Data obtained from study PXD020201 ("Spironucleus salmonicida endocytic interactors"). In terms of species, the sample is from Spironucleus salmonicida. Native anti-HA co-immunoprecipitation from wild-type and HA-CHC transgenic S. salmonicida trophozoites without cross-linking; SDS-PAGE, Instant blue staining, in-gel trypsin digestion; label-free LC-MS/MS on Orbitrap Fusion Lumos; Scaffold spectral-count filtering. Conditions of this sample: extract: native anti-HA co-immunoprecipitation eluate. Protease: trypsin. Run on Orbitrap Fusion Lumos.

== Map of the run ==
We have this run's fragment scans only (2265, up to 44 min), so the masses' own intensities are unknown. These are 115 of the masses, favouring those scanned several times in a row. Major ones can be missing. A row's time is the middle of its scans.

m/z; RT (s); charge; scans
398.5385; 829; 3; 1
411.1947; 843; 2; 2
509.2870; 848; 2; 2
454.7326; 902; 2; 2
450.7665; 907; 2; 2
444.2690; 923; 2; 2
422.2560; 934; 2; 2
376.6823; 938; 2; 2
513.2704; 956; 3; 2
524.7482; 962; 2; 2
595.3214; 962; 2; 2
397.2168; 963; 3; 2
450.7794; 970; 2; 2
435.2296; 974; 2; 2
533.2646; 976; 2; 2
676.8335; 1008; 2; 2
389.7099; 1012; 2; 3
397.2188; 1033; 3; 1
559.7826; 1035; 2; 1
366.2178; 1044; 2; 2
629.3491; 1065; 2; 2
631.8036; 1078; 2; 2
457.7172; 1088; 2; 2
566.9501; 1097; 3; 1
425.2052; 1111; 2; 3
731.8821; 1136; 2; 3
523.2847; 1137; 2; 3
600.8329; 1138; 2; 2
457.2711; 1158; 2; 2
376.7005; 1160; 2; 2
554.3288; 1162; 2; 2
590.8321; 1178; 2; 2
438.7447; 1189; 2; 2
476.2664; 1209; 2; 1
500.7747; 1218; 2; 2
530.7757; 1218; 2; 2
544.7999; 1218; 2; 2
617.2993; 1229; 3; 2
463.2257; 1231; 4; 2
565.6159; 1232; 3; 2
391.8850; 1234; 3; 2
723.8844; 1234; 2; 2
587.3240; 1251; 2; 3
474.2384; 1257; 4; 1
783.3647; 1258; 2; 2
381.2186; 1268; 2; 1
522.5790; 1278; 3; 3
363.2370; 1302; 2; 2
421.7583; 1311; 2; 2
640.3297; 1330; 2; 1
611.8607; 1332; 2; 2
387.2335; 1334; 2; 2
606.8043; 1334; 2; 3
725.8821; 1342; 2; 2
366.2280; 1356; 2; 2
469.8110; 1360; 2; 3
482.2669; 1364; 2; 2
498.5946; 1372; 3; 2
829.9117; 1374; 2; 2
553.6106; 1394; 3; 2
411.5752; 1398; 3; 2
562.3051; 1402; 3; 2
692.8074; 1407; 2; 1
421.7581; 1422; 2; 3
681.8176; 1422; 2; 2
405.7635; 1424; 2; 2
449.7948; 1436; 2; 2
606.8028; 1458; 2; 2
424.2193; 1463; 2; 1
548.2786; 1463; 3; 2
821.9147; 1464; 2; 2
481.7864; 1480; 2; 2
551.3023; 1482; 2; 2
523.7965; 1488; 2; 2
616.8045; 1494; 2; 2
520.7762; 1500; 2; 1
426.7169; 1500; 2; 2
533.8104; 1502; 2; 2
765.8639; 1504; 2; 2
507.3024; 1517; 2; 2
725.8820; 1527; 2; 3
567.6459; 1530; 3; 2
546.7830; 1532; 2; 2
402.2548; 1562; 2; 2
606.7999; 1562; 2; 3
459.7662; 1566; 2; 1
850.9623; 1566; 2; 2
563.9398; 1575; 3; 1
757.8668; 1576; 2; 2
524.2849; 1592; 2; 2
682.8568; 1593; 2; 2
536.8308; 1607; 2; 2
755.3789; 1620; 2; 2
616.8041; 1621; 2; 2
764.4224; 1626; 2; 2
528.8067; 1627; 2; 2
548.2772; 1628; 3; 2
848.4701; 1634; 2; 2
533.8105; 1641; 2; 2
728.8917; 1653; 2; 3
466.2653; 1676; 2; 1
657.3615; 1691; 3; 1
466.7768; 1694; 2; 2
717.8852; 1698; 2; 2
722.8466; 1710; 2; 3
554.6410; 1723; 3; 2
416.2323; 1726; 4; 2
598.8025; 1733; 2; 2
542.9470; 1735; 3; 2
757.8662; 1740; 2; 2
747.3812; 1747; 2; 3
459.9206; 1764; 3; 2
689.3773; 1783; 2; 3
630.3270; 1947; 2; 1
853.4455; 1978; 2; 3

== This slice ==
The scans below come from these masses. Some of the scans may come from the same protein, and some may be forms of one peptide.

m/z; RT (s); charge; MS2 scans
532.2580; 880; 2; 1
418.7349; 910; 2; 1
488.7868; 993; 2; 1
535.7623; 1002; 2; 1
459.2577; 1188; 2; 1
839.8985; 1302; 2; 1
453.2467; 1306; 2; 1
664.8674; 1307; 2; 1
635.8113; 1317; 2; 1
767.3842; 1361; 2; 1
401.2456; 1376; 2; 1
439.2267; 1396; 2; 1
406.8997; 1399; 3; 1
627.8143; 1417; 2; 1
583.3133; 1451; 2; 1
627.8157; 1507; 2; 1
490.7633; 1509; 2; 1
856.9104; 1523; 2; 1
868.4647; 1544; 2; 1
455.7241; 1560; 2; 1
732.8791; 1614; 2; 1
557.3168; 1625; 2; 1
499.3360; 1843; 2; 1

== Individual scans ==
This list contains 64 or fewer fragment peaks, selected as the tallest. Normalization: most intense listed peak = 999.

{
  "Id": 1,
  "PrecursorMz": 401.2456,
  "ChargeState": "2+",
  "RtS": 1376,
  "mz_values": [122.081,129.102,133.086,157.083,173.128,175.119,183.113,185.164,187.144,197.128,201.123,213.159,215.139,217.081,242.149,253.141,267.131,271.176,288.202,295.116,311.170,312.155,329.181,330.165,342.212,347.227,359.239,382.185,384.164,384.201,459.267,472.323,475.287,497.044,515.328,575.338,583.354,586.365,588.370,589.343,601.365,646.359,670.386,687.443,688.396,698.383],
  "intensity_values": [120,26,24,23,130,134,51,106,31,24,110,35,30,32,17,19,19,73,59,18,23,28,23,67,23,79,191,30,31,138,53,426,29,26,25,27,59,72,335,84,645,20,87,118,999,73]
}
Proposed peptide: LSELALR (prob. 99%)
Assigned peaks:
mz,ion
175.119,y1 +R
288.202,y2 +L
359.239,y3 +A
472.323,y4 +L
601.365,y5 +E
688.396,y6 +S
201.123,b2 +LS
330.165,b3 +E
271.176,y2-17
342.212,y3-17
583.354,y5-18
670.386,y6-18
183.113,b2-18
312.155,b3-18
173.128,a2
217.081,internal-SE

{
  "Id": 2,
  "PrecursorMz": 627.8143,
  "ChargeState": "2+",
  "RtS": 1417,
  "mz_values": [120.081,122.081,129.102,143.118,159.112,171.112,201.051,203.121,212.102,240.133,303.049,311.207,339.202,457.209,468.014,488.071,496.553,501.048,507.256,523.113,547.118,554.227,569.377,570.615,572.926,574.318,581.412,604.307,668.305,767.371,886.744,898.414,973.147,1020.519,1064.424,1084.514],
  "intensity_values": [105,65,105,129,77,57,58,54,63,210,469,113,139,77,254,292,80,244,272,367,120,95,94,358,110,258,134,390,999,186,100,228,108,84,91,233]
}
Proposed peptide: AVSVMVPNYM[Oxidation]K (prob. 99%)
Assigned peaks:
mz,ion
457.209,y3 +YM[Oxidation]K
668.305,y5 +PN
767.371,y6 +V
898.414,y7 +M
1084.514,y9 +SV
171.112,b2 +AV
129.102,y1-18
507.256,y4-64
554.227,y4-17
604.307,y5-64
1020.519,y9-64
240.133,b3-18
339.202,b4-18
143.118,a2

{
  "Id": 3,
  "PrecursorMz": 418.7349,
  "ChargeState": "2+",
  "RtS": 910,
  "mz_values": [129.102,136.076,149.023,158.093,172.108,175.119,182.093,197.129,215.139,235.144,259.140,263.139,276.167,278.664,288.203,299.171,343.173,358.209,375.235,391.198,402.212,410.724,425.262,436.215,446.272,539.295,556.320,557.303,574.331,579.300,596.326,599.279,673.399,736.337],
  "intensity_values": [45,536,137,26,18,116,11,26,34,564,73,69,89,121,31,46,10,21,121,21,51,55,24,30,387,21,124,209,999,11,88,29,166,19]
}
Proposed peptide: YVQAVTR (prob. 99%)
Assigned peaks:
mz,ion
175.119,y1 +R
276.167,y2 +T
375.235,y3 +V
446.272,y4 +A
574.331,y5 +Q
673.399,y6 +V
263.139,b2 +YV
391.198,b3 +Q
158.093,y1-17
259.140,y2-17
358.209,y3-17
556.320,y5-18
557.303,y5-17
278.664,y5-18(2+)
235.144,a2
299.171,internal-VQA
136.076,imm Y

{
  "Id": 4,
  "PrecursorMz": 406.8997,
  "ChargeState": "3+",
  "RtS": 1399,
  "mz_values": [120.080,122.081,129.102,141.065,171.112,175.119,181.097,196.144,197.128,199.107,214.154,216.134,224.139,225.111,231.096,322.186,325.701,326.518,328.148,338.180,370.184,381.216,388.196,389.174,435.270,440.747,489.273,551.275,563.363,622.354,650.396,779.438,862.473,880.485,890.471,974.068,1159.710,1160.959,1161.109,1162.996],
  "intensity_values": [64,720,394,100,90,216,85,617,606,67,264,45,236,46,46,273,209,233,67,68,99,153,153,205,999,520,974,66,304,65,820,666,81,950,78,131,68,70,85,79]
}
Proposed peptide: QLPTESKLFR (prob. 99%)
Assigned peaks:
mz,ion
175.119,y1 +R
322.186,y2 +F
435.270,y3 +L
563.363,y4 +K
650.396,y5 +S
325.701,y5(2+)
779.438,y6 +E
880.485,y7 +T
440.747,y7(2+)
489.273,y8(2+) +P
326.518,y8(3+)
381.216,y6-18(2+)
862.473,y7-18
224.139,b2-18
551.275,b5-18
214.154,a2
171.112,internal-PT-28
181.097,internal-PT-18
199.107,internal-PT
216.134,internal-SK
231.096,internal-TE
328.148,internal-PTE
120.080,imm F

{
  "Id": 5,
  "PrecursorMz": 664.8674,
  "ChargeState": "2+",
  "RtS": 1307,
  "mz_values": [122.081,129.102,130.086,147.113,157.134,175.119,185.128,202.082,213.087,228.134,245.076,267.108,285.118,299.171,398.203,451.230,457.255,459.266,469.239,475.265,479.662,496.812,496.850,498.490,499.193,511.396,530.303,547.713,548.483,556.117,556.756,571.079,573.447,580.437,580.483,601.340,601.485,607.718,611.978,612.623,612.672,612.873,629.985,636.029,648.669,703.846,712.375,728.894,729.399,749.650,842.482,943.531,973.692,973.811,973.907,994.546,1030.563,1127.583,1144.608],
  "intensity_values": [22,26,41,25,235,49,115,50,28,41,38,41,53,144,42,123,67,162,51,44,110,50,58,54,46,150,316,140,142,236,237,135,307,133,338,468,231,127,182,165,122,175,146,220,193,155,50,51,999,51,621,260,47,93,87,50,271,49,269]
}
Proposed peptide: AINSTIQAAGNIR (prob. 99%)
Assigned peaks:
mz,ion
175.119,y1 +R
459.266,y4 +GNI
530.303,y5 +A
601.340,y6 +A
729.399,y7 +Q
842.482,y8 +I
943.531,y9 +T
1030.563,y10 +S
1144.608,y11 +N
185.128,b2 +AI
299.171,b3 +N
712.375,y7-17
1127.583,y11-17
469.239,b5-18
157.134,a2
202.082,internal-NS
228.134,internal-IN

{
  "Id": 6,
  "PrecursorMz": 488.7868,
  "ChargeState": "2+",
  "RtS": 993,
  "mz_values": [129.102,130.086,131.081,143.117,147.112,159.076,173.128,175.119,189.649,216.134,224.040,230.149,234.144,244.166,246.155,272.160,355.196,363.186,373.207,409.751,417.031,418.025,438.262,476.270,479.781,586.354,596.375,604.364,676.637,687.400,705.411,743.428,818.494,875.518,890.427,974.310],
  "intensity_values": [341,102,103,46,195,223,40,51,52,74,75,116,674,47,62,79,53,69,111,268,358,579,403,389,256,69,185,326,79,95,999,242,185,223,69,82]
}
Proposed peptide: TGLTKLESK (prob. 99%)
Assigned peaks:
mz,ion
147.112,y1 +K
234.144,y2 +S
363.186,y3 +E
476.270,y4 +L
604.364,y5 +K
705.411,y6 +T
818.494,y7 +L
409.751,y7(2+)
875.518,y8 +G
438.262,y8(2+)
159.076,b2 +TG
272.160,b3 +L
373.207,b4 +T
743.428,b7 +KLE
129.102,y1-18
130.086,y1-17
216.134,y2-18
586.354,y5-18
687.400,y6-18
355.196,b4-18
596.375,b6-18
131.081,a2
244.166,a3
479.781,parent-18(2+)
230.149,internal-TK

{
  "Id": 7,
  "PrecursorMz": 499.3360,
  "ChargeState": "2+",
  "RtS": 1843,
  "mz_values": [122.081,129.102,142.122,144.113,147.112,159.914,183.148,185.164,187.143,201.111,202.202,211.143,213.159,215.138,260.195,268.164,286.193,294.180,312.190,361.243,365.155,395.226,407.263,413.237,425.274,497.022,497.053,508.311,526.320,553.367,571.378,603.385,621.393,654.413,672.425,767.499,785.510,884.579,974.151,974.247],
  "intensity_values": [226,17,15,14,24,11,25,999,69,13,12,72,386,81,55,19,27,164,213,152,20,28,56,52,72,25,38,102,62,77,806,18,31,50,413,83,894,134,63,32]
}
Proposed peptide: LVITPLTLK (prob. 99%)
Assigned peaks:
mz,ion
147.112,y1 +K
260.195,y2 +L
361.243,y3 +T
571.378,y5 +PL
286.193,y5(2+)
672.425,y6 +T
785.510,y7 +I
884.579,y8 +V
213.159,b2 +LV
129.102,y1-18
553.367,y5-18
654.413,y6-18
767.499,y7-18
185.164,a2
183.148,internal-PL-28
187.143,internal-IT-28
211.143,internal-PL
215.138,internal-IT
294.180,internal-ITP-18
312.190,internal-ITP
413.237,internal-TPLT
425.274,internal-ITPL

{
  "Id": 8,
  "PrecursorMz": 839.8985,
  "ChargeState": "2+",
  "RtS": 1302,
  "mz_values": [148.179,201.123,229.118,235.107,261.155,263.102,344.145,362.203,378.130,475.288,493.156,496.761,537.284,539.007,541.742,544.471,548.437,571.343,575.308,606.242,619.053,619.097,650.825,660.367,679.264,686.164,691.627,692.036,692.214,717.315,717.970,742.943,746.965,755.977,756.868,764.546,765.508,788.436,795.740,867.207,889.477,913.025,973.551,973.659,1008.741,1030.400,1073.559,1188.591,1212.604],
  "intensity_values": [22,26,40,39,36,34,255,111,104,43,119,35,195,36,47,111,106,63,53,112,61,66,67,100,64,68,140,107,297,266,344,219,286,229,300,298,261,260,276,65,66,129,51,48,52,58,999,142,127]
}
Proposed peptide: LDDFDPSTQGQITNK (prob. 99%)
Assigned peaks:
mz,ion
261.155,y2 +NK
362.203,y3 +T
475.288,y4 +I
660.367,y6 +GQ
889.477,y8 +TQ
1073.559,y10 +PS
537.284,y10(2+)
1188.591,y11 +D
229.118,b2 +LD
344.145,b3 +D
606.242,b5 +FD
201.123,a2
378.130,internal-DDF
493.156,internal-DDFD

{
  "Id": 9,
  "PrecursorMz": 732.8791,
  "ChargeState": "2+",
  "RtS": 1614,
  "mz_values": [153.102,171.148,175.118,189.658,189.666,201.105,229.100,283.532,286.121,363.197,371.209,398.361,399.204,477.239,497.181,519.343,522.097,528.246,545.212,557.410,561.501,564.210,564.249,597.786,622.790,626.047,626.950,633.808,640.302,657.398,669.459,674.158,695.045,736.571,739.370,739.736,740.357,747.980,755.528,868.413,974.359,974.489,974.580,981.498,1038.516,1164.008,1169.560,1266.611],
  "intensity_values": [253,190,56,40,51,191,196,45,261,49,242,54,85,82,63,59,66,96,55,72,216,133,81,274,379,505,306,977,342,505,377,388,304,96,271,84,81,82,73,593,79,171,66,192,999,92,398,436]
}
Proposed peptide: VVPMGIEVYNSTR (prob. 99%)
Assigned peaks:
mz,ion
175.118,y1 +R
363.197,y3 +ST
477.239,y4 +N
640.302,y5 +Y
739.370,y6 +V
868.413,y7 +E
981.498,y8 +I
1038.516,y9 +G
1169.560,y10 +M
1266.611,y11 +P
633.808,y11(2+)
171.148,a2
201.105,internal-PM-28
229.100,internal-PM
286.121,internal-PMG
399.204,internal-PMGI
528.246,internal-PMGIE

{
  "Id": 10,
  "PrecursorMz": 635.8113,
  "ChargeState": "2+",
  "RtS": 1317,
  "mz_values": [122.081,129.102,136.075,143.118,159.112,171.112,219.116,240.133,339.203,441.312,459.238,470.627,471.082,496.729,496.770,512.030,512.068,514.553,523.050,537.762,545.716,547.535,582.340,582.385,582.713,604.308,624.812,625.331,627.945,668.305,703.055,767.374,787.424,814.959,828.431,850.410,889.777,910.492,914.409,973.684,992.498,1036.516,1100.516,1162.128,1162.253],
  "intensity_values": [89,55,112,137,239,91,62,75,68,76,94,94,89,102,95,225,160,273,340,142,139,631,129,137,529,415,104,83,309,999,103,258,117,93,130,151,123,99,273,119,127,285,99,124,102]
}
Against scan 2, the neutral mass is about 15.99 Da heavier. Shared peaks include that scan's b2, y5 and y6. Moved by the same mass: scan 2's y7 to 914.409, y9 to 1100.516.
Proposed peptide: AVSVM[Oxidation]VPNYM[Oxidation]K (prob. 90%)
Assigned peaks:
mz,ion
668.305,y5
767.374,y6 +V
914.409,y7 +M[Oxidation]
1100.516,y9 +SV
171.112,b2 +AV
129.102,y1-18
604.308,y5-64
850.410,y7-64
1036.516,y9-64
240.133,b3-18
339.203,b4-18
143.118,a2
136.075,imm Y

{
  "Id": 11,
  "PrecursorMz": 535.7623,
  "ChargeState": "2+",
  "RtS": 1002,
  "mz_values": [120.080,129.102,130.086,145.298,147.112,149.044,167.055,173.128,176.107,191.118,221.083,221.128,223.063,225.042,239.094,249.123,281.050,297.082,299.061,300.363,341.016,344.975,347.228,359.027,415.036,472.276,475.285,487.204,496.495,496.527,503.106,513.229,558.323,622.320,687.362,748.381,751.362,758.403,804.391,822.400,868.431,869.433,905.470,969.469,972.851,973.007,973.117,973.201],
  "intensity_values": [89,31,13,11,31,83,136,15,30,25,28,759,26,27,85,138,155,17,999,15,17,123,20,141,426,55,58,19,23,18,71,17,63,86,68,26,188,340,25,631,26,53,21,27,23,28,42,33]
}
Proposed peptide: TFAEM[Oxidation]QTVK (prob. 99%)
Assigned peaks:
mz,ion
147.112,y1 +K
347.228,y3 +TV
475.285,y4 +Q
622.320,y5 +M[Oxidation]
751.362,y6 +E
822.400,y7 +A
969.469,y8 +F
249.123,b2 +TF
129.102,y1-18
130.086,y1-17
558.323,y5-64
687.362,y6-64
758.403,y7-64
804.391,y7-18
905.470,y8-64
221.128,a2
120.080,imm F

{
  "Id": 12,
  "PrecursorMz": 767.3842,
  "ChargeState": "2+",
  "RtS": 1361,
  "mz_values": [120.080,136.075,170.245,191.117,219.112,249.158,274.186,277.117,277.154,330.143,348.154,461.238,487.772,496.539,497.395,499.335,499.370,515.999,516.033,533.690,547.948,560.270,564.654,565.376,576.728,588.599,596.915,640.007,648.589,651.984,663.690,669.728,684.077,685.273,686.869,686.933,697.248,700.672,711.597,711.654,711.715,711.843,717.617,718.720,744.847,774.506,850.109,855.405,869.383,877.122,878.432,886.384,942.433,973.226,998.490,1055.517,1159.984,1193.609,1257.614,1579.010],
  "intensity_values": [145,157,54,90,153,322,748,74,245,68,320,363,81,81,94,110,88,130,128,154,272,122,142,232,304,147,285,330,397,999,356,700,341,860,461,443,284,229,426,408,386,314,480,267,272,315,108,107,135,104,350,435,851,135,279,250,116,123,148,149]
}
Proposed peptide: IYTTISQSQAM[Oxidation]FK (prob. 90%)
Assigned peaks:
mz,ion
855.405,y7
942.433,y8 +S
1055.517,y9 +I
1257.614,y11 +TT
277.154,b2 +IY
878.432,y8-64
1193.609,y11-64
461.238,b4-18
249.158,a2
120.080,imm F
136.075,imm Y

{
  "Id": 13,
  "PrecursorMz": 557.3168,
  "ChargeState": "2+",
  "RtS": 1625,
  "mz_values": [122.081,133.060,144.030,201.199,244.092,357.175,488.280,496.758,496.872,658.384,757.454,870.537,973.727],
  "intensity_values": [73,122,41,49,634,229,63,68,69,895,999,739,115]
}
Proposed peptide: DQIVGLIAER (prob. 90%)
Assigned peaks:
mz,ion
488.280,y4
658.384,y6 +GL
757.454,y7 +V
870.537,y8 +I
244.092,b2 +DQ
357.175,b3 +I

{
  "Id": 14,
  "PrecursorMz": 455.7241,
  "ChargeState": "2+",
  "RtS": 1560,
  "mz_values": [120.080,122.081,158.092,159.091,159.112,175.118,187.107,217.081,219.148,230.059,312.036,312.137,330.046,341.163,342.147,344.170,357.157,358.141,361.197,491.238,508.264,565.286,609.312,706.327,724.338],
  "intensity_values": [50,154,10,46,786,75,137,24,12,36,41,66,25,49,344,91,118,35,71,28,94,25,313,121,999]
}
Proposed peptide: SVDTFWR (prob. 99%)
Assigned peaks:
mz,ion
175.118,y1 +R
361.197,y2 +W
508.264,y3 +F
609.312,y4 +T
724.338,y5 +D
187.107,b2 +SV
158.092,y1-17
344.170,y2-17
491.238,y3-17
706.327,y5-18
159.112,a2
217.081,internal-DT
120.080,imm F
159.091,imm W

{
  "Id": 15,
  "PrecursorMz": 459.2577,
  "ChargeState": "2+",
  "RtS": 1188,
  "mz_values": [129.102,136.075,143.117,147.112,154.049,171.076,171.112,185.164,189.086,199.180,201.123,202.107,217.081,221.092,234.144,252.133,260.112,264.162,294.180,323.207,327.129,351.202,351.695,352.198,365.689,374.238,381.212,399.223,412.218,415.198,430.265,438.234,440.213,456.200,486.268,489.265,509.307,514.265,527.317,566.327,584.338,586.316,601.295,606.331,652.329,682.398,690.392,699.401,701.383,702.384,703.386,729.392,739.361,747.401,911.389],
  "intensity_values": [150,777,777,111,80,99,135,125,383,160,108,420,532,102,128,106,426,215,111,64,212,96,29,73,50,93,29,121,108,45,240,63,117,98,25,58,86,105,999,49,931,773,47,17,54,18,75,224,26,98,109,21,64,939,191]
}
Proposed peptide: GIYGPPVSK (prob. 99%)
Assigned peaks:
mz,ion
147.112,y1 +K
234.144,y2 +S
430.265,y4 +PV
527.317,y5 +P
264.162,y5(2+)
584.338,y6 +G
747.401,y7 +Y
171.112,b2 +GI
129.102,y1-18
509.307,y5-18
566.327,y6-18
729.392,y7-18
365.689,y7-17(2+)
143.117,a2
221.092,internal-YG
252.133,internal-GPP
294.180,internal-PPV
351.202,internal-GPPV
381.212,internal-PPVS
415.198,internal-YGPP
136.075,imm Y
Apparently also in the isolation window: SELPDNLK (2+), giving b2 217.081, y3 374.238, y4 489.265, y5 586.316, y6 699.401

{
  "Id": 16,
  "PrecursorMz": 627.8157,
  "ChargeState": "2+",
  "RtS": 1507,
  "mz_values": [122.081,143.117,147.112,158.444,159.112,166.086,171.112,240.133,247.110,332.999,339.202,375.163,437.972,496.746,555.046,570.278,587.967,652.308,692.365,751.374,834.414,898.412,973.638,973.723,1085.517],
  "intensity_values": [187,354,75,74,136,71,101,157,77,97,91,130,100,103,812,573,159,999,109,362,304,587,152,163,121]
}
Against scan 10, the neutral mass is about 15.99 Da lighter. The peaks in common include scan 10's b2. Moved by the same mass: scan 10's y5 to 652.308, y6 to 751.374, y7 to 898.412.
Proposed peptide: AVSVM[Oxidation]VPNYMK (prob. 99%)
Assigned peaks:
mz,ion
147.112,y1 +K
652.308,y5
751.374,y6 +V
898.412,y7 +M[Oxidation]
171.112,b2 +AV
834.414,y7-64
240.133,b3-18
339.202,b4-18
143.117,a2
247.110,internal-VM[Oxidation]
375.163,internal-PNY

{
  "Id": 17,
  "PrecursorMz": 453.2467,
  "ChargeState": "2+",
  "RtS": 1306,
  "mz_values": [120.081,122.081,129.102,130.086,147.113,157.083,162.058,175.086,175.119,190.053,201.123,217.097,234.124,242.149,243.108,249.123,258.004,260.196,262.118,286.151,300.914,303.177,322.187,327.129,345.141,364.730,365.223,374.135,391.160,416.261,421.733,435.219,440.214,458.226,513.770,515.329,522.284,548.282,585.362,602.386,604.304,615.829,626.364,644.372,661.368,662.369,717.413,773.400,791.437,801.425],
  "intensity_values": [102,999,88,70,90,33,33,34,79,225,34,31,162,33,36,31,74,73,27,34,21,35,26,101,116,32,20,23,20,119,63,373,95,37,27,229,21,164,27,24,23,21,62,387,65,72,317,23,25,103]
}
Proposed peptide: NFEVIQR (prob. 99%)
Assigned peaks:
mz,ion
175.119,y1 +R
303.177,y2 +Q
416.261,y3 +I
515.329,y4 +V
644.372,y5 +E
791.437,y6 +F
262.118,b2 +NF
391.160,b3 +E
286.151,y2-17
626.364,y5-18
374.135,b3-17
234.124,a2
120.081,imm F

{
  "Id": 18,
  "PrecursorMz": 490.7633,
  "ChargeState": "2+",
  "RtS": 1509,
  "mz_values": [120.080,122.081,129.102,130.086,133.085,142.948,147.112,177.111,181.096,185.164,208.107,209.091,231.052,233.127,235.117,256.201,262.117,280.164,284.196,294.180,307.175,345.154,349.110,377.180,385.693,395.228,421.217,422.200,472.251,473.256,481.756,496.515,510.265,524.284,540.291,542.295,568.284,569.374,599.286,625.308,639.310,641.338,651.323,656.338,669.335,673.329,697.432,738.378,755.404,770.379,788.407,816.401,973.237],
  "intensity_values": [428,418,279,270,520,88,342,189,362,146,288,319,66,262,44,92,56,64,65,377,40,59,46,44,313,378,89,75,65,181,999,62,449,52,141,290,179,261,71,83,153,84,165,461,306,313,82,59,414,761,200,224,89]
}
Proposed peptide: QPVNFTFK (prob. 99%)
Assigned peaks:
mz,ion
147.112,y1 +K
294.180,y2 +F
395.228,y3 +T
542.295,y4 +F
656.338,y5 +N
755.404,y6 +V
129.102,y1-18
130.086,y1-17
524.284,y4-18
639.310,y5-17
738.378,y6-17
208.107,b2-18
209.091,b2-17
307.175,b3-18
421.217,b4-18
422.200,b4-17
568.284,b5-18
669.335,b6-18
816.401,b7-18
481.756,parent-18(2+)
262.117,internal-NF
120.080,imm F

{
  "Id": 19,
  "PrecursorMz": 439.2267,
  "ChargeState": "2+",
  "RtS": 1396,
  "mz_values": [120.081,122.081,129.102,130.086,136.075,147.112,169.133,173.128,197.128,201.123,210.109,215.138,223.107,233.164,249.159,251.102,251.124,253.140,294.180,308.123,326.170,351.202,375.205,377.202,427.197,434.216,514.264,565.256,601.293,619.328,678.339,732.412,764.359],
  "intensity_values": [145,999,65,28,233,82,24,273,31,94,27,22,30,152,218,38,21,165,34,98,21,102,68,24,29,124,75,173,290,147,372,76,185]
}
Proposed peptide: LYSYGFK (prob. 99%)
Assigned peaks:
mz,ion
147.112,y1 +K
294.180,y2 +F
351.202,y3 +G
514.264,y4 +Y
601.293,y5 +S
764.359,y6 +Y
129.102,y1-18
130.086,y1-17
249.159,a2
308.123,internal-SYG
120.081,imm F
136.075,imm Y

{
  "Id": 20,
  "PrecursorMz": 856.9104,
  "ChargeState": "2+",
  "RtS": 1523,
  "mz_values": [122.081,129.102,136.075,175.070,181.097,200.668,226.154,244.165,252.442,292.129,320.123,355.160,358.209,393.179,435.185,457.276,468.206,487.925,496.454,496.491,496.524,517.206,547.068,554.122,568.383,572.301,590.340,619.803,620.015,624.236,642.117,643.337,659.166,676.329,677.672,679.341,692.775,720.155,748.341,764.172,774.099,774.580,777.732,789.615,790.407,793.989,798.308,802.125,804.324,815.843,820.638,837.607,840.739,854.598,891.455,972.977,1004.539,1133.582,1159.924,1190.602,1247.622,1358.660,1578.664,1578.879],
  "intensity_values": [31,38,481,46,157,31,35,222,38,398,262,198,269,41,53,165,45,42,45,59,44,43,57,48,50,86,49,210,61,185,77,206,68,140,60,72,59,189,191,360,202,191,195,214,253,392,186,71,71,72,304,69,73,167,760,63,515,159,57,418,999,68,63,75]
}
Proposed peptide: SSYQGGEITFADVNPK (prob. 99%)
Assigned peaks:
mz,ion
244.165,y2 +PK
358.209,y3 +N
457.276,y4 +V
572.301,y5 +D
643.337,y6 +A
790.407,y7 +F
891.455,y8 +T
1004.539,y9 +I
1133.582,y10 +E
1190.602,y11 +G
1247.622,y12 +G
175.070,b2 +SS
129.102,y1-18
226.154,y2-18
1358.660,y13-17
679.341,y13-18(2+)
320.123,b3-18
292.129,internal-YQ
435.185,internal-TFAD
136.075,imm Y

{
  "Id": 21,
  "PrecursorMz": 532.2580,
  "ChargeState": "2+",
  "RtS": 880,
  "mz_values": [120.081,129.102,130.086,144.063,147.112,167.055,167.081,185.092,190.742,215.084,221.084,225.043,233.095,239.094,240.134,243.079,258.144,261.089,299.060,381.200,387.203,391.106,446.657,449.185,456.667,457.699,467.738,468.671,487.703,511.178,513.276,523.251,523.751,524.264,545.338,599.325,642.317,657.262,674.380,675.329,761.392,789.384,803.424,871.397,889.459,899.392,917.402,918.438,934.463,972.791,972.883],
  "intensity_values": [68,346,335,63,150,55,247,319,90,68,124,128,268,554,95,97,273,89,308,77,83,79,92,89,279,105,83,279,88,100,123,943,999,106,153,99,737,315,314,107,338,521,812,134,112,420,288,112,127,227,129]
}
Proposed peptide: EMEERIEK (prob. 99%)
Assigned peaks:
mz,ion
147.112,y1 +K
545.338,y4 +RIE
674.380,y5 +E
803.424,y6 +E
934.463,y7 +M
467.738,y7(2+)
261.089,b2 +EM
917.402,b7
129.102,y1-18
130.086,y1-17
258.144,y2-18
243.079,b2-18
657.262,b5-18
899.392,b7-18
233.095,a2
523.251,parent-18(2+)
523.751,parent-18(2+) 13C

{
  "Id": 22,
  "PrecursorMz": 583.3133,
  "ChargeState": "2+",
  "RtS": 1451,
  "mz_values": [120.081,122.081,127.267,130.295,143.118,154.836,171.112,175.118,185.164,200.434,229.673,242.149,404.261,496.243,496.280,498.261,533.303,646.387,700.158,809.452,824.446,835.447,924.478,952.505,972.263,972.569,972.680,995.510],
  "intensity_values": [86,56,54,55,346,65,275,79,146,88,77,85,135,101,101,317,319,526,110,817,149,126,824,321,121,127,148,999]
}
Proposed peptide: GLADYLETKR (prob. 99%)
Assigned peaks:
mz,ion
175.118,y1 +R
404.261,y3 +TK
533.303,y4 +E
646.387,y5 +L
809.452,y6 +Y
924.478,y7 +D
995.510,y8 +A
498.261,y8(2+)
171.112,b2 +GL
242.149,b3 +A
143.118,a2

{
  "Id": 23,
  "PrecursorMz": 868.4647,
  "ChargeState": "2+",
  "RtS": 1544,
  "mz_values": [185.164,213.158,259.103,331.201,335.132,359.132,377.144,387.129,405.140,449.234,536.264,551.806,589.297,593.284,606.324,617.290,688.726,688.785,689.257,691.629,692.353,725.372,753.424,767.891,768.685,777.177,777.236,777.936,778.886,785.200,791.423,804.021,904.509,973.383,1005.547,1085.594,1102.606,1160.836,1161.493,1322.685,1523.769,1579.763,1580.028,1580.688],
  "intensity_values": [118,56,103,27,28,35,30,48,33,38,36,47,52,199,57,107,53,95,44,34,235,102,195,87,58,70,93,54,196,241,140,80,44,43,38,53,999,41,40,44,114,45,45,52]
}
Proposed peptide: LVSNGYPTLVVGSTGSGK (prob. 99%)
Assigned peaks:
mz,ion
449.234,y5
536.264,y6 +S
593.284,y7 +G
692.353,y8 +V
791.423,y9 +V
904.509,y10 +L
1005.547,y11 +T
1102.606,y12 +P
551.806,y12(2+)
1322.685,y14 +GY
1523.769,y16 +SN
213.158,b2 +LV
617.290,b6-17
185.164,a2
259.103,internal-SNG
335.132,internal-NGY

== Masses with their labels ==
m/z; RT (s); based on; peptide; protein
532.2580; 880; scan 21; EMEERIEK; Dynein heavy chain (V6LJN2)
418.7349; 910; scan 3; YVQAVTR; Dynein heavy chain (V6LJN2)
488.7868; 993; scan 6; TGLTKLESK; Dynein heavy chain (V6LJN2)
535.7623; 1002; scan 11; TFAEM[Oxidation]QTVK; Dynein heavy chain (V6LJN2)
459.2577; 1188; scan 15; GIYGPPVSK; Dynein heavy chain (V6LJN2)
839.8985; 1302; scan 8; LDDFDPSTQGQITNK; Dynein heavy chain (V6LJN2)
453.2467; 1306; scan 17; NFEVIQR; Dynein heavy chain (V6LJN2)
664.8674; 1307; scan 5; AINSTIQAAGNIR; Dynein heavy chain (V6LJN2)
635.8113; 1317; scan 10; AVSVM[Oxidation]VPNYM[Oxidation]K; Dynein heavy chain (V6LJN2)
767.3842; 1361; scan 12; IYTTISQSQAM[Oxidation]FK; Dynein heavy chain (V6LJN2)
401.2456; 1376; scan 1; LSELALR; Dynein heavy chain (V6LJN2)
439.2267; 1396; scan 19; LYSYGFK; Dynein heavy chain (V6LJN2)
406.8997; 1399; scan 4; QLPTESKLFR; Dynein heavy chain (V6LJN2)
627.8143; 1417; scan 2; AVSVMVPNYM[Oxidation]K; Dynein heavy chain (V6LJN2)
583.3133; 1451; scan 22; GLADYLETKR; Dynein heavy chain (V6LJN2)
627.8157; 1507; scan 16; AVSVM[Oxidation]VPNYMK; Dynein heavy chain (V6LJN2)
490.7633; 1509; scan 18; QPVNFTFK; Dynein heavy chain (V6LJN2)
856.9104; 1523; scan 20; SSYQGGEITFADVNPK; Dynein heavy chain (V6LJN2)
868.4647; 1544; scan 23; LVSNGYPTLVVGSTGSGK; Dynein heavy chain (V6LJN2)
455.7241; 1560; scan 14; SVDTFWR; Dynein heavy chain (V6LJN2)
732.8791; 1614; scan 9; VVPMGIEVYNSTR; Dynein heavy chain (V6LJN2)
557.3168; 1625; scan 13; DQIVGLIAER; Dynein heavy chain (V6LJN2)
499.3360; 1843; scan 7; LVITPLTLK; Dynein heavy chain (V6LJN2)

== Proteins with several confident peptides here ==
- Scans 1, 2, 3, 4, 5, 6, 7, 8, 9, 10, 11, 12, 13, 14, 15, 16, 17, 18, 19, 20, 21, 22 and 23: 21 peptides of Dynein heavy chain (SS50377_15593, V6LJN2). These scans cover residues 1188-1195, 1208-1214, 1326-1342, 1381-1390, 1490-1496, 1555-1563, 1577-1586, 1671-1692, 1791-1799, 1839-1849, 1855-1861, 1893-1905, 2050-2057, 2142-2157, 2276-2290, 2303-2309, 2521-2538, 2586-2594 and 2714-2726 of its 4677 residues.